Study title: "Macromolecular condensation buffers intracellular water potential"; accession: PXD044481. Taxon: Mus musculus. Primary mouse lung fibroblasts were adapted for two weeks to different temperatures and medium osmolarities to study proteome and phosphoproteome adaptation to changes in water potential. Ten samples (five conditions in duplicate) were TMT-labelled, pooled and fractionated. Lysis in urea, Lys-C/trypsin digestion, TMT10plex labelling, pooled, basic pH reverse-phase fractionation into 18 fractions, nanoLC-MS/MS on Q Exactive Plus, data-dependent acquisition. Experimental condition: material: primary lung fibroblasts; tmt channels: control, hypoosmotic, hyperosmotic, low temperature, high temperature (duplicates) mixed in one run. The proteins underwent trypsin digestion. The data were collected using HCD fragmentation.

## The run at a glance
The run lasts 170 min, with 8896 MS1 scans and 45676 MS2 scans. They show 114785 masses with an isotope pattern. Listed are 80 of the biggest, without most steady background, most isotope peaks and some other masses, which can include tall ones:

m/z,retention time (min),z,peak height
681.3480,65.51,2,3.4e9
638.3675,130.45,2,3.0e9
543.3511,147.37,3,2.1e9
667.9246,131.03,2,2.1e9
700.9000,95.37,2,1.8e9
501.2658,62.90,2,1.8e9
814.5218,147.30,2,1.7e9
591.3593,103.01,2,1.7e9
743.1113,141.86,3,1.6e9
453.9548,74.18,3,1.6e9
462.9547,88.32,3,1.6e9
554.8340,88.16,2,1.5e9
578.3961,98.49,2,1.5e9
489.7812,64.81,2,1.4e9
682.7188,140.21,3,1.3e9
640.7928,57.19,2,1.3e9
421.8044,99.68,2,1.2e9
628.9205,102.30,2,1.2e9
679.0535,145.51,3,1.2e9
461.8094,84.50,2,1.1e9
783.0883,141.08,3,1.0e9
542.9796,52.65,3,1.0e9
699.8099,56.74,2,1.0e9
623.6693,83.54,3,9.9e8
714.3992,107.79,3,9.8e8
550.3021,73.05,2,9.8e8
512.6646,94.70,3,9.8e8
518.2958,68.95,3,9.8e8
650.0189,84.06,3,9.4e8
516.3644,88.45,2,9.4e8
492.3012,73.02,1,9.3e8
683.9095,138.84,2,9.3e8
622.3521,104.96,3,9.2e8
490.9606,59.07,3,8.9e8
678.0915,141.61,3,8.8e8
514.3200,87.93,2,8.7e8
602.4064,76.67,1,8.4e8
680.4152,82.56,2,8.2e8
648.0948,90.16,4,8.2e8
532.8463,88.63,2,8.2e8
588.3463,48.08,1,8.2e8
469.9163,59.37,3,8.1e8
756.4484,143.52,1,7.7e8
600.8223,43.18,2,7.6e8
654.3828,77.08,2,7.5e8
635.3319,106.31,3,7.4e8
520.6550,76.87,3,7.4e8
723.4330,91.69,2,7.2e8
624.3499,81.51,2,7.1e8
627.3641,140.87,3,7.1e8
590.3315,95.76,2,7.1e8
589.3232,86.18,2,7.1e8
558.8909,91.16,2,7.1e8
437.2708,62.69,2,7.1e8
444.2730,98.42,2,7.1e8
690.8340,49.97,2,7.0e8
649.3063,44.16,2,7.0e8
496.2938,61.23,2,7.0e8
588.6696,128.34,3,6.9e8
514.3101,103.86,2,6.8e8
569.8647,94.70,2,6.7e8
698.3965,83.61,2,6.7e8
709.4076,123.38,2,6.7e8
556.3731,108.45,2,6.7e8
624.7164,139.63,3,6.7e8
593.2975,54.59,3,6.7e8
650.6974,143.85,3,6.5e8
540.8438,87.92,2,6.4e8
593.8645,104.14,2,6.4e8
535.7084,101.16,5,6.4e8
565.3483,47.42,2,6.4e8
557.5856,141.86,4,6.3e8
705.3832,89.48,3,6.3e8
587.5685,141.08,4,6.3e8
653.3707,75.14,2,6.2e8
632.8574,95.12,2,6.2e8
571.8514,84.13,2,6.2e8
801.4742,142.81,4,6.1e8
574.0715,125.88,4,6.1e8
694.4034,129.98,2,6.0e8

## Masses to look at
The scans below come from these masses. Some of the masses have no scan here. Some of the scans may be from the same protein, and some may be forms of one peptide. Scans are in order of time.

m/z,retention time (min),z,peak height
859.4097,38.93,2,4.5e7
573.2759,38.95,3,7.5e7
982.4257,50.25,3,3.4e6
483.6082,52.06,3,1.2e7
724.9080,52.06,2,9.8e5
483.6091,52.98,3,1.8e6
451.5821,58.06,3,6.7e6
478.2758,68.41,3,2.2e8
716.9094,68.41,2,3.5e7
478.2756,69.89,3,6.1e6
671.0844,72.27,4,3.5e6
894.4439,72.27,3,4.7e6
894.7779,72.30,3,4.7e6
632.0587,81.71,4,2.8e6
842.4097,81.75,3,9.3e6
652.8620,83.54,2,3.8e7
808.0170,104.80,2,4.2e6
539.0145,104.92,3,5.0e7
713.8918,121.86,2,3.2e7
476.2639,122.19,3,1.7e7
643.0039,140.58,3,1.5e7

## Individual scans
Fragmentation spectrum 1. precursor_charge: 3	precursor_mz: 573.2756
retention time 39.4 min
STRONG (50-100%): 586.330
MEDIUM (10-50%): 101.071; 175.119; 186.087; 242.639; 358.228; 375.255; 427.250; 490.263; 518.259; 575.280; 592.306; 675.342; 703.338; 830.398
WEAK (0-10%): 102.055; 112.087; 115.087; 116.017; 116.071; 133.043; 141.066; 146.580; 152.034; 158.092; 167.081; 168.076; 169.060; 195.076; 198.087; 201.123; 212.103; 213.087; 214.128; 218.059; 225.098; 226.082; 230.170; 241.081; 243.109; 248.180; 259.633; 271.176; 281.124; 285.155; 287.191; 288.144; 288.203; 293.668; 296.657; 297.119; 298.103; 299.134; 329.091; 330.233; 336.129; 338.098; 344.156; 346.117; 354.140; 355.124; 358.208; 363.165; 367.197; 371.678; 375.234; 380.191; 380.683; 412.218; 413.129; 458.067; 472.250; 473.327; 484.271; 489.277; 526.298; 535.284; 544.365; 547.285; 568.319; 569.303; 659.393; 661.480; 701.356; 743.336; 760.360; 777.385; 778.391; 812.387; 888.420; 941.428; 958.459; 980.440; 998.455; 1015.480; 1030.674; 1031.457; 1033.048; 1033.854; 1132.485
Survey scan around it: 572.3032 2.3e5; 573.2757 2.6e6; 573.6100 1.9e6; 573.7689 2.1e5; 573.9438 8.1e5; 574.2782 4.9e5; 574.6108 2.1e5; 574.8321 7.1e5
Peptide: (tmt)-GAC(cam)GQGQEDPNSLR (0.99)
Source protein: Serine protease HTRA1 (Htra1, Q9R118)
Assignments:
586.330: y5
518.259: b3
358.228: b2
575.280: b4
186.087: internal-GQ
175.119: y1
703.338: b5
490.263: a3
675.342: a5
101.071: Imm-Q
830.398: y7
330.233: a2
569.303: y5-NH3
701.356: y6
760.360: b6
212.103: internal-PN
489.277: y4
293.668: y5^2
375.234: y3
299.134: internal-PNS
230.170: whole tag
287.191: b1
1015.480: y9
133.043: Imm-C(cam)
158.092: y1-NH3
472.250: y4-NH3
547.285: a4
288.203: y2
243.109: internal-GQG
102.055: Imm-E
281.124: internal-PNS-H2O
285.155: y5-NH3^2
888.420: b7
958.459: y8
568.319: y5-H2O
812.387: y7-H2O
271.176: y2-NH3
998.455: y9-NH3
213.087: internal-DP
941.428: y8-NH3
358.208: y3-NH3
743.336: b6-NH3
112.087: Imm-R-NH3
201.123: internal-SL
218.059: internal-C(cam)G
346.117: internal-C(cam)GQ
1132.485: b9
412.218: internal-PNSL

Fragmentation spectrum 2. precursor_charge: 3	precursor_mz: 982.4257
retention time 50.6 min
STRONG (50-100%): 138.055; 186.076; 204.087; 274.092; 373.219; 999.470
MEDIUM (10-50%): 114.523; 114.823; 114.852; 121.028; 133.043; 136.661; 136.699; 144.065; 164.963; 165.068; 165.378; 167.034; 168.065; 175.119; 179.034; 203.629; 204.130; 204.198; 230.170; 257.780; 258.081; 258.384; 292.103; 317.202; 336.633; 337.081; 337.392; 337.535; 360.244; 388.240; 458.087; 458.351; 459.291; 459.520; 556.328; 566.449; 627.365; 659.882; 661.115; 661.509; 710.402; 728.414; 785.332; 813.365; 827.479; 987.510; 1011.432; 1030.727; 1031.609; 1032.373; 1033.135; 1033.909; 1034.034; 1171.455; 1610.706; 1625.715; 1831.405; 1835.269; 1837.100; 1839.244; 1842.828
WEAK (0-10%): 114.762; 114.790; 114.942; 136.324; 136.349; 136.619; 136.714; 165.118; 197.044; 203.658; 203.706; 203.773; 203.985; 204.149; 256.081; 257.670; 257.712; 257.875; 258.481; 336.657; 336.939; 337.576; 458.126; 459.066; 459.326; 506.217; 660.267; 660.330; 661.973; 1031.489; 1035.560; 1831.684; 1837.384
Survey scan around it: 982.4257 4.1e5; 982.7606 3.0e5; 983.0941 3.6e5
Peptide: (tmt)-SAPAATVC(cam)PEHC(cam)DPTR and O-linked sugar of composition HexNAc1Hex1NeuAc2 (+947.323 Da), position not fixed by the fragments (0.90)
Source protein: Serine protease HTRA1 (Htra1, Q9R118)
Assignments:
373.219: y3
999.470: Y0^2
204.087: HexNAc oxonium
186.076: HexNAc-H2O oxonium
274.092: NeuAc-H2O oxonium
138.055: HexNAc fragment oxonium
388.240: b2
144.065: HexNAc fragment oxonium
168.065: HexNAc-2H2O oxonium
1011.432: y8
1610.706: y14
728.414: b6
292.103: NeuAc oxonium
317.202: b1
230.170: whole tag
556.328: b4
827.479: b7
1625.715: b13
987.510: b8
627.365: b5
1171.455: y9
785.332: y6
133.043: Imm-C(cam)
175.119: y1
360.244: a2
710.402: b6-H2O
813.365: b13^2
506.217: y8^2

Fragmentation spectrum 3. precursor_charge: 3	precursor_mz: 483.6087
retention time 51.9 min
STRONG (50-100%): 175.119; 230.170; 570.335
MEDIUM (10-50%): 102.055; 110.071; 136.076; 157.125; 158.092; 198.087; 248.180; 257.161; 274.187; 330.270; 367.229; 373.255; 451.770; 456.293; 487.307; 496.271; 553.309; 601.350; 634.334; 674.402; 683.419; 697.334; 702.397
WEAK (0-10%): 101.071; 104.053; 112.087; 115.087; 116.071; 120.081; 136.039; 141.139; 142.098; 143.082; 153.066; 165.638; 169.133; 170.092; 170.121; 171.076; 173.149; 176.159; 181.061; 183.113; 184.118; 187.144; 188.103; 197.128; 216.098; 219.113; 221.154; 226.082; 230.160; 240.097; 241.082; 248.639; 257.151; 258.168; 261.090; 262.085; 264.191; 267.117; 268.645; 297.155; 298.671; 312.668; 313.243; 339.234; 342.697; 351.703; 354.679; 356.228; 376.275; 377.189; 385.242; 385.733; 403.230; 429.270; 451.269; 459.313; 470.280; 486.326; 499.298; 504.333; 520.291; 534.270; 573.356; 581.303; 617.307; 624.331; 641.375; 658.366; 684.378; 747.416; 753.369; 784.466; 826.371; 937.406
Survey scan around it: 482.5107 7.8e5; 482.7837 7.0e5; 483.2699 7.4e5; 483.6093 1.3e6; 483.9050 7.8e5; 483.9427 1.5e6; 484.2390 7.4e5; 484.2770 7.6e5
Peptide: K(tmt)ENTLNM(ox)VVR (0.95)
Source protein: Serine protease HTRA1 (Htra1, Q9R118)
Assignments:
230.170: whole tag
175.119: y1
570.335: y5-CH4SO
487.307: b2
274.187: y2
601.350: b3
102.055: Imm-E
683.419: y6-CH4SO
634.334: y5
158.092: y1-NH3
702.397: b4
674.402: a4
456.293: y4-CH4SO
373.255: y3
257.161: y2-NH3
330.270: a1
112.087: Imm-R-NH3
459.313: a2
747.416: y6
520.291: y4
784.466: y7-CH4SO
470.280: b2-NH3
104.053: Imm-M
342.697: b4-H2O^2
573.356: a3
351.703: b4^2
617.307: y5-NH3
356.228: y3-NH3

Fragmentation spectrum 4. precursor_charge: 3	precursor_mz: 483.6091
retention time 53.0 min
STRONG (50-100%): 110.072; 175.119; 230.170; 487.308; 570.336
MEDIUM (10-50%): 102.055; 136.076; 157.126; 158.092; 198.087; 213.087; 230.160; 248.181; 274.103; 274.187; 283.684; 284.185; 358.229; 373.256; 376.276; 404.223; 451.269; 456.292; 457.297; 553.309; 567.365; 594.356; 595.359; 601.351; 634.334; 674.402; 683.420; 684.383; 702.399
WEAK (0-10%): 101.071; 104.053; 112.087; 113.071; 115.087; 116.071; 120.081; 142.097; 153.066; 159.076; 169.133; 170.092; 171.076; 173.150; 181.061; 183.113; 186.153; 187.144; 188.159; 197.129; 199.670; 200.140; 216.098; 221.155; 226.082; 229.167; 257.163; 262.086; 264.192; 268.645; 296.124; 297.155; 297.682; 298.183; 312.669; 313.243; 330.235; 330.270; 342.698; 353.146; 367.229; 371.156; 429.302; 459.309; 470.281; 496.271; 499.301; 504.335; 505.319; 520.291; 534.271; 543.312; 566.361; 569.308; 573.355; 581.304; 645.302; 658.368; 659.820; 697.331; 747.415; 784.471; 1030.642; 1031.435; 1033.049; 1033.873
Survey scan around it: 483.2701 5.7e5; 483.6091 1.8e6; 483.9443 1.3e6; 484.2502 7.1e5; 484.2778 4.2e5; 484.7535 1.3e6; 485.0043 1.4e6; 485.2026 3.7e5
Same precursor as scan 3. The peaks in common include that scan's b3, b4, y1, y2, y3, y4, y5 and y6.
Peptide: K(tmt)ENTLNM(ox)VVR (0.95)
Source protein: Serine protease HTRA1 (Htra1, Q9R118)
Assignments:
230.170: whole tag
175.119: y1
570.336: y5-CH4SO
487.308: b2
601.351: b3
634.334: y5
274.187: y2
683.420: y6-CH4SO
102.055: Imm-E
158.092: y1-NH3
702.399: b4
456.292: y4-CH4SO
373.256: y3
674.402: a4
684.383: b4-H2O
330.270: a1
257.163: y2-NH3
459.309: a2
747.415: y6
112.087: Imm-R-NH3
470.281: b2-NH3
342.698: b4-H2O^2
520.291: y4
573.355: a3
784.471: y7-CH4SO
104.053: Imm-M

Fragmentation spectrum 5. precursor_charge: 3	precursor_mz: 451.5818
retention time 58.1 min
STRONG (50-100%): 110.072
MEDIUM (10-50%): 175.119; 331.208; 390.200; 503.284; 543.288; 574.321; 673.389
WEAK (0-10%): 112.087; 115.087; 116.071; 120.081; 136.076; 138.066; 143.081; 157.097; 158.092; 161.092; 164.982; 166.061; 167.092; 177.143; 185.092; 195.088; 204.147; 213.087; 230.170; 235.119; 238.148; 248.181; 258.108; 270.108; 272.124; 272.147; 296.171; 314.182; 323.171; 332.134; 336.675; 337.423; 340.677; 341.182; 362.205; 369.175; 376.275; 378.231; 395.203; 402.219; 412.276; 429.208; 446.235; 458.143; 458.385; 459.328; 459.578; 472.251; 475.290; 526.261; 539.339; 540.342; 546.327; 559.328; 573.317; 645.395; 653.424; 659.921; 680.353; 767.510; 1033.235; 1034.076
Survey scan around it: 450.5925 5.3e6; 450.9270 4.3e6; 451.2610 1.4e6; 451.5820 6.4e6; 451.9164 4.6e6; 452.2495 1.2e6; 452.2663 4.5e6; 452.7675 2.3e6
Peptide: (tmt)-C(cam)LAVHPDGVR (0.99)
Source protein: Echinoderm microtubule-associated protein-like 3 (Eml3, Q8VC03)
Assignments:
110.072: Imm-H
574.321: b3
331.208: y3
543.288: y5
503.284: b2
673.389: b4
175.119: y1
390.200: b1
446.235: y4
230.170: whole tag
158.092: y1-NH3
270.108: internal-PDG
272.147: y5^2
645.395: a4
546.327: a3
475.290: a2
526.261: y5-NH3
185.092: internal-PD-CO
235.119: internal-HP
213.087: internal-PD
362.205: a1
314.182: y3-NH3
112.087: Imm-R-NH3
680.353: y6
429.208: y4-NH3
157.097: internal-GV
369.175: internal-PDGV
340.677: y6^2
272.124: internal-DGV

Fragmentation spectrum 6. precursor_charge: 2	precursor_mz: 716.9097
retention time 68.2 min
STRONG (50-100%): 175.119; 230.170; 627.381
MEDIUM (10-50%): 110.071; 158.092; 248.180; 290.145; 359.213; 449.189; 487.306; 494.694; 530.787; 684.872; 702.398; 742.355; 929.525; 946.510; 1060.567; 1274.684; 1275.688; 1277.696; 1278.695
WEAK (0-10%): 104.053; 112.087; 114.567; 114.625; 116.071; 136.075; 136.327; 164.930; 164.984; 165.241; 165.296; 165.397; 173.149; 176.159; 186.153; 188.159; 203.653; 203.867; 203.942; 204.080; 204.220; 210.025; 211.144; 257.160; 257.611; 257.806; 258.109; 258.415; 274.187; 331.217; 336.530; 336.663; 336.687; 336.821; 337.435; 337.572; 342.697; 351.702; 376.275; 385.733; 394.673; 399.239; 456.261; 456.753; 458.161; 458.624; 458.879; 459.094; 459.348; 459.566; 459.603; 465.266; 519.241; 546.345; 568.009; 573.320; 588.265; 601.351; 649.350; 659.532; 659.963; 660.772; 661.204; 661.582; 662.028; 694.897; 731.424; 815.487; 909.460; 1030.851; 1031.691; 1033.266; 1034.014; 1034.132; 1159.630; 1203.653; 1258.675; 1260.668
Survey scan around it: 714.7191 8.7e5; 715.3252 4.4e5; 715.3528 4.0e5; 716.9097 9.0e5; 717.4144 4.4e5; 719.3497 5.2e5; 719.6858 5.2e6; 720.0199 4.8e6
Relative to scan 3, this peptide measures about 16.00 Da lighter. The peaks in common include scan 3's b2, b3, b4, y1 and y2. Moved by the same mass: that scan's y6 to 731.424.
Peptide: K(tmt)ENTLNMVVR (0.70); or (tmt)-KENTLNMVVR (0.20)
Source protein: Serine protease HTRA1 (Htra1, Q9R118)
Assignments (best match):
175.119: y1
230.170: whole tag
929.525: b6
487.306: b2
702.398: b4
946.510: y8
530.787: b7^2
158.092: y1-NH3
1060.567: b7
112.087: Imm-R-NH3
815.487: b5
257.160: y2-NH3
601.351: b3
1159.630: b8
274.187: y2
465.266: b6^2
731.424: y6
104.053: Imm-M
456.753: b6-NH3^2
399.239: b5-H2O^2
456.261: b6-H2O^2

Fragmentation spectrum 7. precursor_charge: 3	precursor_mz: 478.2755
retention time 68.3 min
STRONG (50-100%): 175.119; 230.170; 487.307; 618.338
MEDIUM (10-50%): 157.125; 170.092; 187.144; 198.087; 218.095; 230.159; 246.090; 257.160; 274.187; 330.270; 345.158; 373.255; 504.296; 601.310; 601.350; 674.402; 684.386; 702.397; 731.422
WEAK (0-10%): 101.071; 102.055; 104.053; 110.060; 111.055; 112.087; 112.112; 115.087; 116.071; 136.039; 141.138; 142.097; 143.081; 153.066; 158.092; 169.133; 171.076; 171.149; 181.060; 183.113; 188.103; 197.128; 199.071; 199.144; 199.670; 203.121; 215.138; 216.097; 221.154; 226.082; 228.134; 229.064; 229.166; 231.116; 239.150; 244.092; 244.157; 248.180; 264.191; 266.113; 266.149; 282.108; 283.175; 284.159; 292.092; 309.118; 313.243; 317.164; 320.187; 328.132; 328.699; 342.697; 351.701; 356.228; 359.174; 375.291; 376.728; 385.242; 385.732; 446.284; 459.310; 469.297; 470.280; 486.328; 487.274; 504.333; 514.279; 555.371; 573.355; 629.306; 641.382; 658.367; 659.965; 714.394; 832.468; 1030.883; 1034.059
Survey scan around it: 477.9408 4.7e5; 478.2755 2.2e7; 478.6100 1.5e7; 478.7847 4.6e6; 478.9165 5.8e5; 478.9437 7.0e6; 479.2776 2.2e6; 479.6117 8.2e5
Compared with scan 3, the neutral mass is about 16.00 Da lighter. The peaks in common include scan 3's b2, b3, b4, b4^2, y1, y2 and y3. Shifted by that mass: that scan's y4 to 504.296, y5 to 618.338, y6 to 731.422.
Peptide: K(tmt)ENTLNMVVR (0.90); or (tmt)-KENTLNMVVR (0.10)
Source protein: Serine protease HTRA1 (Htra1, Q9R118)
Assignments (best match):
618.338: y5
230.170: whole tag
487.307: b2
175.119: y1
601.350: b3
504.296: y4
246.090: internal-NM
731.422: y6
373.255: y3
274.187: y2
684.386: b4-H2O
257.160: y2-NH3
702.397: b4
345.158: internal-NMV
674.402: a4
218.095: internal-NM-CO
330.270: a1
198.087: internal-NT-H2O
601.310: y5-NH3
187.144: internal-TL-CO
158.092: y1-NH3
102.055: Imm-E
228.134: internal-LN
573.355: a3
216.097: internal-NT
342.697: b4-H2O^2
356.228: y3-NH3
104.053: Imm-M
459.310: a2
470.280: b2-NH3
832.468: y7
226.082: internal-EN-H2O
203.121: internal-MV-CO
199.144: internal-VV
171.149: internal-VV-CO
359.174: internal-LNM
231.116: internal-MV
351.701: b4^2
188.103: internal-NT-CO
714.394: y6-NH3
112.087: Imm-R-NH3
197.128: internal-TL-H2O
244.157: b2^2
215.138: internal-TL
244.092: internal-EN
487.274: y4-NH3
469.297: b2-H2O

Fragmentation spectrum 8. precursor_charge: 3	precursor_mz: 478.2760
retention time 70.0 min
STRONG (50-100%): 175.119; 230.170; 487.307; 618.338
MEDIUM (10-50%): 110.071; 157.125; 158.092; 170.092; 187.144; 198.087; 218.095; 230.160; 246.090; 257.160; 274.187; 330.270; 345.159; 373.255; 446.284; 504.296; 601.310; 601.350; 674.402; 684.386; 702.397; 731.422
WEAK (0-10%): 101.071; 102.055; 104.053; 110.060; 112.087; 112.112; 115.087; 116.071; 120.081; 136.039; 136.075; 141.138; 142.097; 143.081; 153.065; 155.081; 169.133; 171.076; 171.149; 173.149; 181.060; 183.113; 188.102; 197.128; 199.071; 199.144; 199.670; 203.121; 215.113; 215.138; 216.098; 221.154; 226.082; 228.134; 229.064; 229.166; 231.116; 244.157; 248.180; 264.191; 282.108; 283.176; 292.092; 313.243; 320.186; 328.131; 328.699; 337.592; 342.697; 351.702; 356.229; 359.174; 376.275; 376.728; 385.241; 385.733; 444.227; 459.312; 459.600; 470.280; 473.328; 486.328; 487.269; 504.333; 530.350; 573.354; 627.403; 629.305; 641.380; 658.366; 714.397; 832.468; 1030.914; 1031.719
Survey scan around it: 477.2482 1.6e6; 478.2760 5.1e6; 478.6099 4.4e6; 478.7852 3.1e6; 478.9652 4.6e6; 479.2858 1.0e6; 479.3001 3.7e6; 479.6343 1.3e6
The same precursor as scan 7, but 2 min later. Recurring here: scan 7's b4^2, y1, y2, y3, y4, y5, y6 and y7.
Peptide: K(tmt)ENTLNMVVR (0.95)
Source protein: Serine protease HTRA1 (Htra1, Q9R118)
Assignments:
230.170: whole tag
618.338: y5
487.307: b2
175.119: y1
601.350: b3
504.296: y4
246.090: internal-NM
373.255: y3
731.422: y6
702.397: b4
684.386: b4-H2O
274.187: y2
674.402: a4
345.159: internal-NMV
257.160: y2-NH3
218.095: internal-NM-CO
601.310: y5-NH3
198.087: internal-NT-H2O
187.144: internal-TL-CO
330.270: a1
158.092: y1-NH3
102.055: Imm-E
342.697: b4-H2O^2
228.134: internal-LN
104.053: Imm-M
171.149: internal-VV-CO
832.468: y7
216.098: internal-NT
470.280: b2-NH3
459.312: a2
199.144: internal-VV
112.087: Imm-R-NH3
231.116: internal-MV
573.354: a3
356.229: y3-NH3
351.702: b4^2
487.269: y4-NH3
203.121: internal-MV-CO
359.174: internal-LNM
188.102: internal-NT-CO
714.397: y6-NH3
244.157: b2^2
444.227: internal-NMVV
215.138: internal-TL
197.128: internal-TL-H2O

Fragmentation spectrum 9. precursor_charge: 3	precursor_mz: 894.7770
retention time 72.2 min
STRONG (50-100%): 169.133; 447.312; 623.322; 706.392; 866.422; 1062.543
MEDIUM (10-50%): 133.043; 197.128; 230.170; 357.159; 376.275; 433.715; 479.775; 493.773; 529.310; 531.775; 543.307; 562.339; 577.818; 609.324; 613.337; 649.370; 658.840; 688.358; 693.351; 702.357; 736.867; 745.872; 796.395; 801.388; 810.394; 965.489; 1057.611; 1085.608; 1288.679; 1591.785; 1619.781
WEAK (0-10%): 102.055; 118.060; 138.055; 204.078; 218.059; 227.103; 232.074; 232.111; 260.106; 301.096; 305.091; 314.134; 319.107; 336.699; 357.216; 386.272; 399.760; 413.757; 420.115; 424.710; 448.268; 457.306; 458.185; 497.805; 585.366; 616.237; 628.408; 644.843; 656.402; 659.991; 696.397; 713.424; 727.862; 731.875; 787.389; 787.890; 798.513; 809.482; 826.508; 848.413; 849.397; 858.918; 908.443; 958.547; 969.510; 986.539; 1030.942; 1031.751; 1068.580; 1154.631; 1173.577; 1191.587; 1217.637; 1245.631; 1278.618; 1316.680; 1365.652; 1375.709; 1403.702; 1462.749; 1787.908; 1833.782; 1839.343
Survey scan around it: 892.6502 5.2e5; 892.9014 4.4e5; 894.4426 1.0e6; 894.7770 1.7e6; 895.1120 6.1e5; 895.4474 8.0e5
Peptide: (tmt)-RAQAGLC(cam)VC(cam)ASSEPVC(cam)GSDAK(tmt) at M+1 (0.99)
Source protein: Serine protease HTRA1 (Htra1, Q9R118)
Assignments:
447.312: y2
866.422: y6
1062.543: y8
706.392: y5
169.133: internal-PV-CO
623.322: b9^2
493.773: b7^2
376.275: y1
230.170: whole tag
133.043: Imm-C(cam)
702.357: b11^2
810.394: b13^2
658.840: b10^2
649.370: y4
197.128: internal-PV
736.867: b12-H2O^2
1591.785: a13
562.339: y3
1619.781: b13
1057.611: a8
543.307: b8^2
693.351: b11-H2O^2
965.489: y7
531.775: y8^2
745.872: b12^2
801.388: b13-H2O^2
1085.608: b8
433.715: y6^2
1288.679: a10
357.159: internal-PVC(cam)
260.106: internal-C(cam)V
986.539: b7
826.508: b6
798.513: a6
809.482: b6-NH3
858.918: b14^2
232.074: internal-C(cam)A
1365.652: y11
849.397: y6-NH3
218.059: internal-C(cam)G
305.091: internal-C(cam)GS
1278.618: y10
319.107: internal-C(cam)AS
1375.709: a11
413.757: b6^2
386.272: b1
585.366: b3
958.547: a7
420.115: internal-C(cam)GSD
713.424: b5
696.397: b5-NH3
969.510: b7-NH3
232.111: internal-C(cam)V-CO
1316.680: b10
656.402: b4
616.237: internal-PVC(cam)GSD
1173.577: y9-H2O
357.216: b5^2
102.055: Imm-E
204.078: internal-C(cam)A-CO
301.096: internal-C(cam)AS-H2O
227.103: internal-EP
1191.587: y9
1217.637: a9
314.134: internal-SEP
628.408: a4
1068.580: b8-NH3
1403.702: b11
424.710: y6-H2O^2
1245.631: b9
457.306: b2

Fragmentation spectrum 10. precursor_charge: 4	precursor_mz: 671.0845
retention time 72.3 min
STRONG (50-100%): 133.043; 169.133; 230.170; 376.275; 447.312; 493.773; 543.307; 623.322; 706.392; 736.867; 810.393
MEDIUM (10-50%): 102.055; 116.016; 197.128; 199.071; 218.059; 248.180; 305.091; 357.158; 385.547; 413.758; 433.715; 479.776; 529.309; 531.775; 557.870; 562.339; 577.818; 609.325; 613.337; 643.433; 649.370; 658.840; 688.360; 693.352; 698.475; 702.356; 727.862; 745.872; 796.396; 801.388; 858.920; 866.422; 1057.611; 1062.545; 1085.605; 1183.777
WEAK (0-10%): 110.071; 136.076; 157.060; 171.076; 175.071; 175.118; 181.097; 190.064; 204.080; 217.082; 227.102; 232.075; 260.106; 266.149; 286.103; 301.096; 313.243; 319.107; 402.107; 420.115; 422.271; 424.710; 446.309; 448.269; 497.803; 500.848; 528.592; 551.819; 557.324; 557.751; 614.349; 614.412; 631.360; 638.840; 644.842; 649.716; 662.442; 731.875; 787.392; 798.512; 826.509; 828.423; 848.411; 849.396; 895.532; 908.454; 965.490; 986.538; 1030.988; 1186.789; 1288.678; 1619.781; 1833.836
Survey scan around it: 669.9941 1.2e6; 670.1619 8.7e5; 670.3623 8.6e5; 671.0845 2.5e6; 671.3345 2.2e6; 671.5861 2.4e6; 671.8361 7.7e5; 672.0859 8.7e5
Peptide: (tmt)-RAQAGLC(cam)VC(cam)ASSEPVC(cam)GSDAK(tmt) (0.99)
Source protein: Serine protease HTRA1 (Htra1, Q9R118)
Assignments:
447.312: y2
623.322: b9^2
133.043: Imm-C(cam)
376.275: y1
810.393: b13^2
169.133: internal-PV-CO
230.170: whole tag
493.773: b7^2
706.392: y5
543.307: b8^2
736.867: b12-H2O^2
866.422: y6
658.840: b10^2
702.356: b11^2
562.339: y3
745.872: b12^2
649.370: y4
801.388: b13-H2O^2
693.352: b11-H2O^2
197.128: internal-PV
102.055: Imm-E
218.059: internal-C(cam)G
858.920: b14^2
1062.545: y8
357.158: internal-PVC(cam)
305.091: internal-C(cam)GS
413.758: b6^2
1057.611: a8
1085.605: b8
199.071: internal-SE-H2O
433.715: y6^2
531.775: y8^2
424.710: y6-H2O^2
232.075: internal-C(cam)A
849.396: y6-NH3
157.060: internal-SS-H2O
260.106: internal-C(cam)V
217.082: internal-SE
227.102: internal-EP
965.490: y7
420.115: internal-C(cam)GSD
826.509: b6
204.080: internal-C(cam)A-CO
798.512: a6
301.096: internal-C(cam)AS-H2O
986.538: b7
631.360: y4-H2O
319.107: internal-C(cam)AS
1619.781: b13
908.454: b15^2
175.071: internal-SS
190.064: internal-C(cam)G-CO

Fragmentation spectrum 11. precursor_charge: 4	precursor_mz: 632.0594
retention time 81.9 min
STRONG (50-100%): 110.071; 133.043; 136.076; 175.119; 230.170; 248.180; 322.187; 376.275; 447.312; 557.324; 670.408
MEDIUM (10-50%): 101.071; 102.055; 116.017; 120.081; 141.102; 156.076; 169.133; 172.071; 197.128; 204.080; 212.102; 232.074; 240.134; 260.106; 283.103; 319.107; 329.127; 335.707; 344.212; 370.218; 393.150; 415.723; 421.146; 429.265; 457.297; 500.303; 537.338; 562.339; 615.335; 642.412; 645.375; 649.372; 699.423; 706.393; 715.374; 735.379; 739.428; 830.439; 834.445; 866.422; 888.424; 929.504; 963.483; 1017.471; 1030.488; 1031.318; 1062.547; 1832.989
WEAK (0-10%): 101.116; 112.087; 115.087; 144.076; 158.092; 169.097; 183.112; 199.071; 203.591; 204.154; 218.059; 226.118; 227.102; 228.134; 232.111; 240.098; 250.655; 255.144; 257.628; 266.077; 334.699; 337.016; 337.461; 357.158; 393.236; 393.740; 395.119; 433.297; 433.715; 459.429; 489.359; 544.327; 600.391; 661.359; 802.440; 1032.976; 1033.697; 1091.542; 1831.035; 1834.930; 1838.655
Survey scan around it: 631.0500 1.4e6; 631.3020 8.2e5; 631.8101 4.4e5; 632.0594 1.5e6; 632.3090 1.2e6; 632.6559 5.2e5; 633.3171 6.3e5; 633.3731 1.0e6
Against scan 10, this peptide measures about 156.10 Da lighter. Recurring here: that scan's y1, y2, y3, y4, y5, y6, y6^2 and y8. Shifted by that mass: scan 10's b6 to 670.408 (b5 here), b7 to 830.439 (b6 here), b8 to 929.504 (b7 here).
Peptide: (tmt)-AQAGLC(cam)VC(cam)ASSEPVC(cam)GSDAK(tmt) (0.99)
Source protein: Serine protease HTRA1 (Htra1, Q9R118)
Assignments:
133.043: Imm-C(cam)
230.170: whole tag
376.275: y1
447.312: y2
670.408: b5
557.324: b4
830.439: b6
706.393: y5
866.422: y6
102.055: Imm-E
562.339: y3
101.071: Imm-Q
929.504: b7
429.265: b2
649.372: y4
1062.547: y8
642.412: a5
500.303: b3
319.107: internal-C(cam)AS
802.440: a6
544.327: y3-H2O
357.158: internal-PVC(cam)
433.715: y6^2

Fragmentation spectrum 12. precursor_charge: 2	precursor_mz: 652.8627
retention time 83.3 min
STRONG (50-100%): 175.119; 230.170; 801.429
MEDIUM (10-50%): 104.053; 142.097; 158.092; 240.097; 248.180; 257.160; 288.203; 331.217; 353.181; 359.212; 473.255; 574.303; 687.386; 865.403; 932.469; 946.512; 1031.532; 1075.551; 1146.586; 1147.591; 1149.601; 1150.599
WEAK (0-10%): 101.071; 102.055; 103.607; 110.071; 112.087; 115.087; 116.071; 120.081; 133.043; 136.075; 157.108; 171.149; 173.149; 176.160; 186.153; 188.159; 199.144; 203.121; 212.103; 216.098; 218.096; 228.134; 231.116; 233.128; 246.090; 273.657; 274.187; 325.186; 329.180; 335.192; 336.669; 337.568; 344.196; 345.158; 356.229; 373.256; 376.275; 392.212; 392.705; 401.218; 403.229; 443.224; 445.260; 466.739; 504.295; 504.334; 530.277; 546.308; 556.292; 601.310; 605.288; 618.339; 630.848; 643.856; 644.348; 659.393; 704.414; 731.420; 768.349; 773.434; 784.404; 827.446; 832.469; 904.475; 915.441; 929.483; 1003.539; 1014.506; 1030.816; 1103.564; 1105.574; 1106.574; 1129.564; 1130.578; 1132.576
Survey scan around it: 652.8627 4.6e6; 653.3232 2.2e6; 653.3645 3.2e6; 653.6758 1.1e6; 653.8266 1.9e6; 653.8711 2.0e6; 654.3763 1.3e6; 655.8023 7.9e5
Against scan 7, this peptide measures about 128.09 Da lighter. Recurring here: that scan's y1, y2, y3, y4, y5, y6 and y7. Moved by the same mass: that scan's b2 to 359.212 (b1 here), b3 to 473.255 (b2 here), b4 to 574.303 (b3 here).
Peptide: (tmt)-ENTLNMVVR (0.99)
Source protein: Serine protease HTRA1 (Htra1, Q9R118)
Assignments:
175.119: y1
801.429: b5
230.170: whole tag
932.469: b6
574.303: b3
104.053: Imm-M
687.386: b4
946.512: y8
359.212: b1
257.160: y2-NH3
331.217: a1
1031.532: b7
158.092: y1-NH3
473.255: b2
644.348: p-NH3^2
731.420: y6
904.475: a6
546.308: a3
274.187: y2
112.087: Imm-R-NH3
832.469: y7
246.090: internal-NM
601.310: y5-NH3
228.134: internal-LN
345.158: internal-NMV
659.393: a4
504.295: y4
618.339: y5
773.434: a5
171.149: internal-VV-CO
373.256: y3
643.856: p-H2O^2
929.483: y8-NH3
216.098: internal-NT
329.180: internal-NTL
1003.539: a7
157.108: y1-H2O
556.292: b3-H2O
356.229: y3-NH3
445.260: a2
199.144: internal-VV
443.224: internal-NTLN
102.055: Imm-E
231.116: internal-MV
203.121: internal-MV-CO
218.096: internal-NM-CO
915.441: b6-NH3
784.404: b5-NH3
1014.506: b7-NH3

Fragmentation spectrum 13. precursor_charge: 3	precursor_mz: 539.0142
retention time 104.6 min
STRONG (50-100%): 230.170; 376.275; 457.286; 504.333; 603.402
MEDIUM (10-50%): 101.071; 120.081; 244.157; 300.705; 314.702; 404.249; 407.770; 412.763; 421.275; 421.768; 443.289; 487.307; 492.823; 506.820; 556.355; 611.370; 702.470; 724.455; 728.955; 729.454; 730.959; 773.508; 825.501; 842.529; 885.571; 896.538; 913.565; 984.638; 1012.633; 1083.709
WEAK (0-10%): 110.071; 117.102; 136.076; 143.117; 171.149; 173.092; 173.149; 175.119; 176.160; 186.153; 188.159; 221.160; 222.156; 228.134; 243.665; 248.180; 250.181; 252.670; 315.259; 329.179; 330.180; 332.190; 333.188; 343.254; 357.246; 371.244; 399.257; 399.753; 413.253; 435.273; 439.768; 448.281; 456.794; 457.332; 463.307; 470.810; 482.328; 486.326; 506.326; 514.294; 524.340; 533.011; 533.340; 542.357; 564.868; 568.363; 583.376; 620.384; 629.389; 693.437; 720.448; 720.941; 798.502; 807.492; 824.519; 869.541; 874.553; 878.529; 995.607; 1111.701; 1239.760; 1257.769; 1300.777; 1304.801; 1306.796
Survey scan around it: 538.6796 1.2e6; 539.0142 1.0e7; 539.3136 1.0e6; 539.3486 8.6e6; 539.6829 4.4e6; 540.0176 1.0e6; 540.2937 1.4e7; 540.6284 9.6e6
Peptide: (tmt)-IRELTAVVQK(tmt) (0.99)
Source protein: Small ribosomal subunit protein uS3 (Rps3, P62908)
Assignments:
504.333: y2
376.275: y1
603.402: y3
230.170: whole tag
457.286: b6^2
506.820: b7^2
913.565: b6
487.307: y2-NH3
984.638: a7
1012.633: b7
611.370: b3-NH3
421.768: b5^2
896.538: b6-NH3
314.702: b3^2
885.571: a6
702.470: y4
556.355: b8^2
1083.709: a8
825.501: b5-NH3
244.157: y2-NH3^2
101.071: Imm-Q
724.455: b4-NH3
842.529: b5
412.763: b5-H2O^2
773.508: y5
1111.701: b8
448.281: b6-H2O^2
995.607: b7-NH3
250.181: b2^2
486.326: y2-H2O
620.384: b9^2
343.254: b1
533.340: p-NH3^3
413.253: b5-NH3^2
252.670: y2^2
874.553: y6
482.328: b2-NH3
371.244: b4^2
1239.760: b9
173.092: internal-TA
824.519: b5-H2O
533.011: p-H2O^3
228.134: internal-VQ
315.259: a1

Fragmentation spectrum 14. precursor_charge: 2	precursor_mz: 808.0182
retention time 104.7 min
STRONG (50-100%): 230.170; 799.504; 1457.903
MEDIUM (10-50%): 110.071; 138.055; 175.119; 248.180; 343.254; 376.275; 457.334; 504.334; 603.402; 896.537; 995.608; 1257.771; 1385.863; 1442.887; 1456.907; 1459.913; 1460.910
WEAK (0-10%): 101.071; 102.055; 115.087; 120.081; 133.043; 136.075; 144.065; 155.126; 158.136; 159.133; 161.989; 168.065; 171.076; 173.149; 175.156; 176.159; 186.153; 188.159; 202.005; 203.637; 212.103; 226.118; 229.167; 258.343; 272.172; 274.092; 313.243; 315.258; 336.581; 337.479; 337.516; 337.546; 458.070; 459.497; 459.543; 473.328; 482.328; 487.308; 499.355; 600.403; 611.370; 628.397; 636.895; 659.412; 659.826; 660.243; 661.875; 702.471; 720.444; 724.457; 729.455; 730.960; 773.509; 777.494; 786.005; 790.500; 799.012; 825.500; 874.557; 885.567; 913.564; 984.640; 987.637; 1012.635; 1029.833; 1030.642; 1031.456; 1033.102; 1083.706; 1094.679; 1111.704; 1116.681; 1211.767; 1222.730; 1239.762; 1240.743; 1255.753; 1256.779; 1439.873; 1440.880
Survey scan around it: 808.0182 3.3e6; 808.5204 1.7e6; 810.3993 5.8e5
The same neutral mass as scan 13, at another charge and at about the same time. The peaks in common include that scan's b8, b9, y1, y2, y3, y4, y5 and y6.
Peptide: (tmt)-IRELTAVVQK(tmt) (0.99)
Source protein: Small ribosomal subunit protein uS3 (Rps3, P62908)
Assignments:
230.170: whole tag
799.504: p-NH3^2
376.275: y1
504.334: y2
603.402: y3
995.608: b7-NH3
343.254: b1
896.537: b6-NH3
1012.635: b7
1239.762: b9
499.355: b2
799.012: p-H2O^2
1111.704: b8
1211.767: a9
1083.706: a8
1094.679: b8-NH3
773.509: y5
1116.681: y8
984.640: a7
825.500: b5-NH3
611.370: b3-NH3
987.637: y7
315.258: a1
874.557: y6
702.471: y4
724.457: b4-NH3
628.397: b3
600.403: a3
913.564: b6
1255.753: y9-NH3
636.895: y9^2
487.308: y2-NH3
1222.730: b9-NH3
101.071: Imm-Q
102.055: Imm-E
482.328: b2-NH3
885.567: a6

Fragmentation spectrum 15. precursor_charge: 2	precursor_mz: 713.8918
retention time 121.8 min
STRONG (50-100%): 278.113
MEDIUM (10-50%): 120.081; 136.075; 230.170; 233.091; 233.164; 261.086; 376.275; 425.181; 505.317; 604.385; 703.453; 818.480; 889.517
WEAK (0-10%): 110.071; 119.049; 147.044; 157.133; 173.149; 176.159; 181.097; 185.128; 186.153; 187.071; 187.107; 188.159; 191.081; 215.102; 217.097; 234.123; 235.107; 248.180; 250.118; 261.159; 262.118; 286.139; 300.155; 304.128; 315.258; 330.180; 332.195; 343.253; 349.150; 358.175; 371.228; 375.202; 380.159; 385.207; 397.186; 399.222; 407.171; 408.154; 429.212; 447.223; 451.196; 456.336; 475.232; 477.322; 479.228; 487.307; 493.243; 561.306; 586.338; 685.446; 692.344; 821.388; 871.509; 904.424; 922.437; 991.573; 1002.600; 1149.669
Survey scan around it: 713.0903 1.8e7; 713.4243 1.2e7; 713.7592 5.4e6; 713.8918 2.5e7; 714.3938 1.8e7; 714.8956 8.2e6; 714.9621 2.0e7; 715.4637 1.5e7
Peptide: YNFIADVVEK(tmt) (0.99)
Source protein: Serine protease HTRA1 (Htra1, Q9R118) (or a close relative)
Assignments:
278.113: b2
136.075: Imm-Y
376.275: y1
230.170: whole tag
604.385: y3
505.317: y2
889.517: y6
425.181: b3
703.453: y4
120.081: Imm-F
818.480: y5
261.086: b2-NH3
233.164: internal-FI-CO
1002.600: y7
250.118: a2
234.123: internal-NF-CO
261.159: internal-FI
262.118: internal-NF
375.202: internal-NFI
286.139: internal-ADV
300.155: internal-IAD
487.307: y2-H2O
408.154: b3-NH3
397.186: a3
447.223: internal-FIAD
1149.669: y8
407.171: b3-H2O
185.128: internal-IA
187.107: internal-DV-CO
332.195: internal-FIA
215.102: internal-DV
399.222: internal-IADV
871.509: y6-H2O
385.207: internal-ADVV
685.446: y4-H2O
157.133: internal-IA-CO
187.071: internal-AD

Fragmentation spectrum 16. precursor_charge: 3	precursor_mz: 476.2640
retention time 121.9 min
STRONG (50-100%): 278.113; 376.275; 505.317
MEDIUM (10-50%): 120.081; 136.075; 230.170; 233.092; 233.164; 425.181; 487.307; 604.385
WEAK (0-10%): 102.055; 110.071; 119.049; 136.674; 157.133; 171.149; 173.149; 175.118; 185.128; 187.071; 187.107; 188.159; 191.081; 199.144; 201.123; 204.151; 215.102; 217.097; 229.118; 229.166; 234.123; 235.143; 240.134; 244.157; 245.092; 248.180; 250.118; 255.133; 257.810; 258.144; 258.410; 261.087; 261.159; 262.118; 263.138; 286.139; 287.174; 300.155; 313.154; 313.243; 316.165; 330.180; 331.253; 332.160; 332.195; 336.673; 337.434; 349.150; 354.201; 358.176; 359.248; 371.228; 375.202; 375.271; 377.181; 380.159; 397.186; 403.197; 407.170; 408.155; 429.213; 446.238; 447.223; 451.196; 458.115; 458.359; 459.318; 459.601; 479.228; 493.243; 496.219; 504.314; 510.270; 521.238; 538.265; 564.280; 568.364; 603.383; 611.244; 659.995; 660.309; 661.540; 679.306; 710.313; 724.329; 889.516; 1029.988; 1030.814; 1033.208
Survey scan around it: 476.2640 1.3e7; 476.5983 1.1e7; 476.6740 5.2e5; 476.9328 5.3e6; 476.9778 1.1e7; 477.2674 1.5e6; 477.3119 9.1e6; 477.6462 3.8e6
Same neutral mass as scan 15, in a different charge state and at about the same time. The peaks in common include scan 15's b2, b3, y1, y2, y3 and y6.
Peptide: YNFIADVVEK(tmt) (0.99)
Source protein: Serine protease HTRA1 (Htra1, Q9R118) (or a close relative)
Assignments:
505.317: y2
376.275: y1
278.113: b2
136.075: Imm-Y
425.181: b3
230.170: whole tag
604.385: y3
120.081: Imm-F
487.307: y2-H2O
233.164: internal-FI-CO
244.157: y2-H2O^2
234.123: internal-NF-CO
262.118: internal-NF
261.159: internal-FI
261.087: b2-NH3
375.202: internal-NFI
102.055: Imm-E
201.123: internal-VE-CO
447.223: internal-FIAD
300.155: internal-IAD
187.107: internal-DV-CO
286.139: internal-ADV
250.118: a2
187.071: internal-AD
171.149: internal-VV-CO
538.265: b4
229.118: internal-VE
332.195: internal-FIA
510.270: a4
408.155: b3-NH3
215.102: internal-DV
397.186: a3
724.329: b6
185.128: internal-IA
199.144: internal-VV
521.238: b4-NH3
407.170: b3-H2O
157.133: internal-IA-CO
359.248: y1-NH3
446.238: internal-NFIA
889.516: y6

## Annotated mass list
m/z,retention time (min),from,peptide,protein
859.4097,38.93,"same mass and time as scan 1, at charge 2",(tmt)-GAC(cam)GQGQEDPNSLR,Htra1
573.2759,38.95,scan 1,(tmt)-GAC(cam)GQGQEDPNSLR,Htra1
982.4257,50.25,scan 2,"(tmt)-SAPAATVC(cam)PEHC(cam)DPTR, carrying O-linked sugar of composition HexNAc1Hex1NeuAc2 (+947.323 Da) at an undetermined site",Htra1
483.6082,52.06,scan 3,K(tmt)ENTLNM(ox)VVR,Htra1
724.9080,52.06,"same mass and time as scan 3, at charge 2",K(tmt)ENTLNM(ox)VVR,Htra1
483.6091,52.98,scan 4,K(tmt)ENTLNM(ox)VVR,Htra1
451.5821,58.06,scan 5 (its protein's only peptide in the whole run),(tmt)-C(cam)LAVHPDGVR,Eml3 (rests on one peptide)
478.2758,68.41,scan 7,K(tmt)ENTLNMVVR (site uncertain),Htra1
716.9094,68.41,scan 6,K(tmt)ENTLNMVVR (site uncertain),Htra1
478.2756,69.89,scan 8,K(tmt)ENTLNMVVR,Htra1
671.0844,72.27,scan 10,(tmt)-RAQAGLC(cam)VC(cam)ASSEPVC(cam)GSDAK(tmt),Htra1
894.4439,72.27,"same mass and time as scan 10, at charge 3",(tmt)-RAQAGLC(cam)VC(cam)ASSEPVC(cam)GSDAK(tmt),Htra1
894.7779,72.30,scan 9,(tmt)-RAQAGLC(cam)VC(cam)ASSEPVC(cam)GSDAK(tmt) at M+1,Htra1
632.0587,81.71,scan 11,(tmt)-AQAGLC(cam)VC(cam)ASSEPVC(cam)GSDAK(tmt),Htra1
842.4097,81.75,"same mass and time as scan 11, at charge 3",(tmt)-AQAGLC(cam)VC(cam)ASSEPVC(cam)GSDAK(tmt),Htra1
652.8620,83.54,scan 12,(tmt)-ENTLNMVVR,Htra1
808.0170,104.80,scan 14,(tmt)-IRELTAVVQK(tmt),Rps3
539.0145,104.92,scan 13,(tmt)-IRELTAVVQK(tmt),Rps3
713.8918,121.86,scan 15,YNFIADVVEK(tmt),Htra1 (or a close relative)
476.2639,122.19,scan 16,YNFIADVVEK(tmt),Htra1 (or a close relative)
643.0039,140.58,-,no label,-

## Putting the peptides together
- Scans 1, 2, 3, 4, 6, 7, 8, 9, 10, 11, 12, 15 and 16: 7 peptides of Serine protease HTRA1 (Htra1, Q9R118). These scans cover residues 30-45, 104-124, 153-166, 169-178 and 454-463 of its 480 residues. 1 of the peptides could also come from a close relative.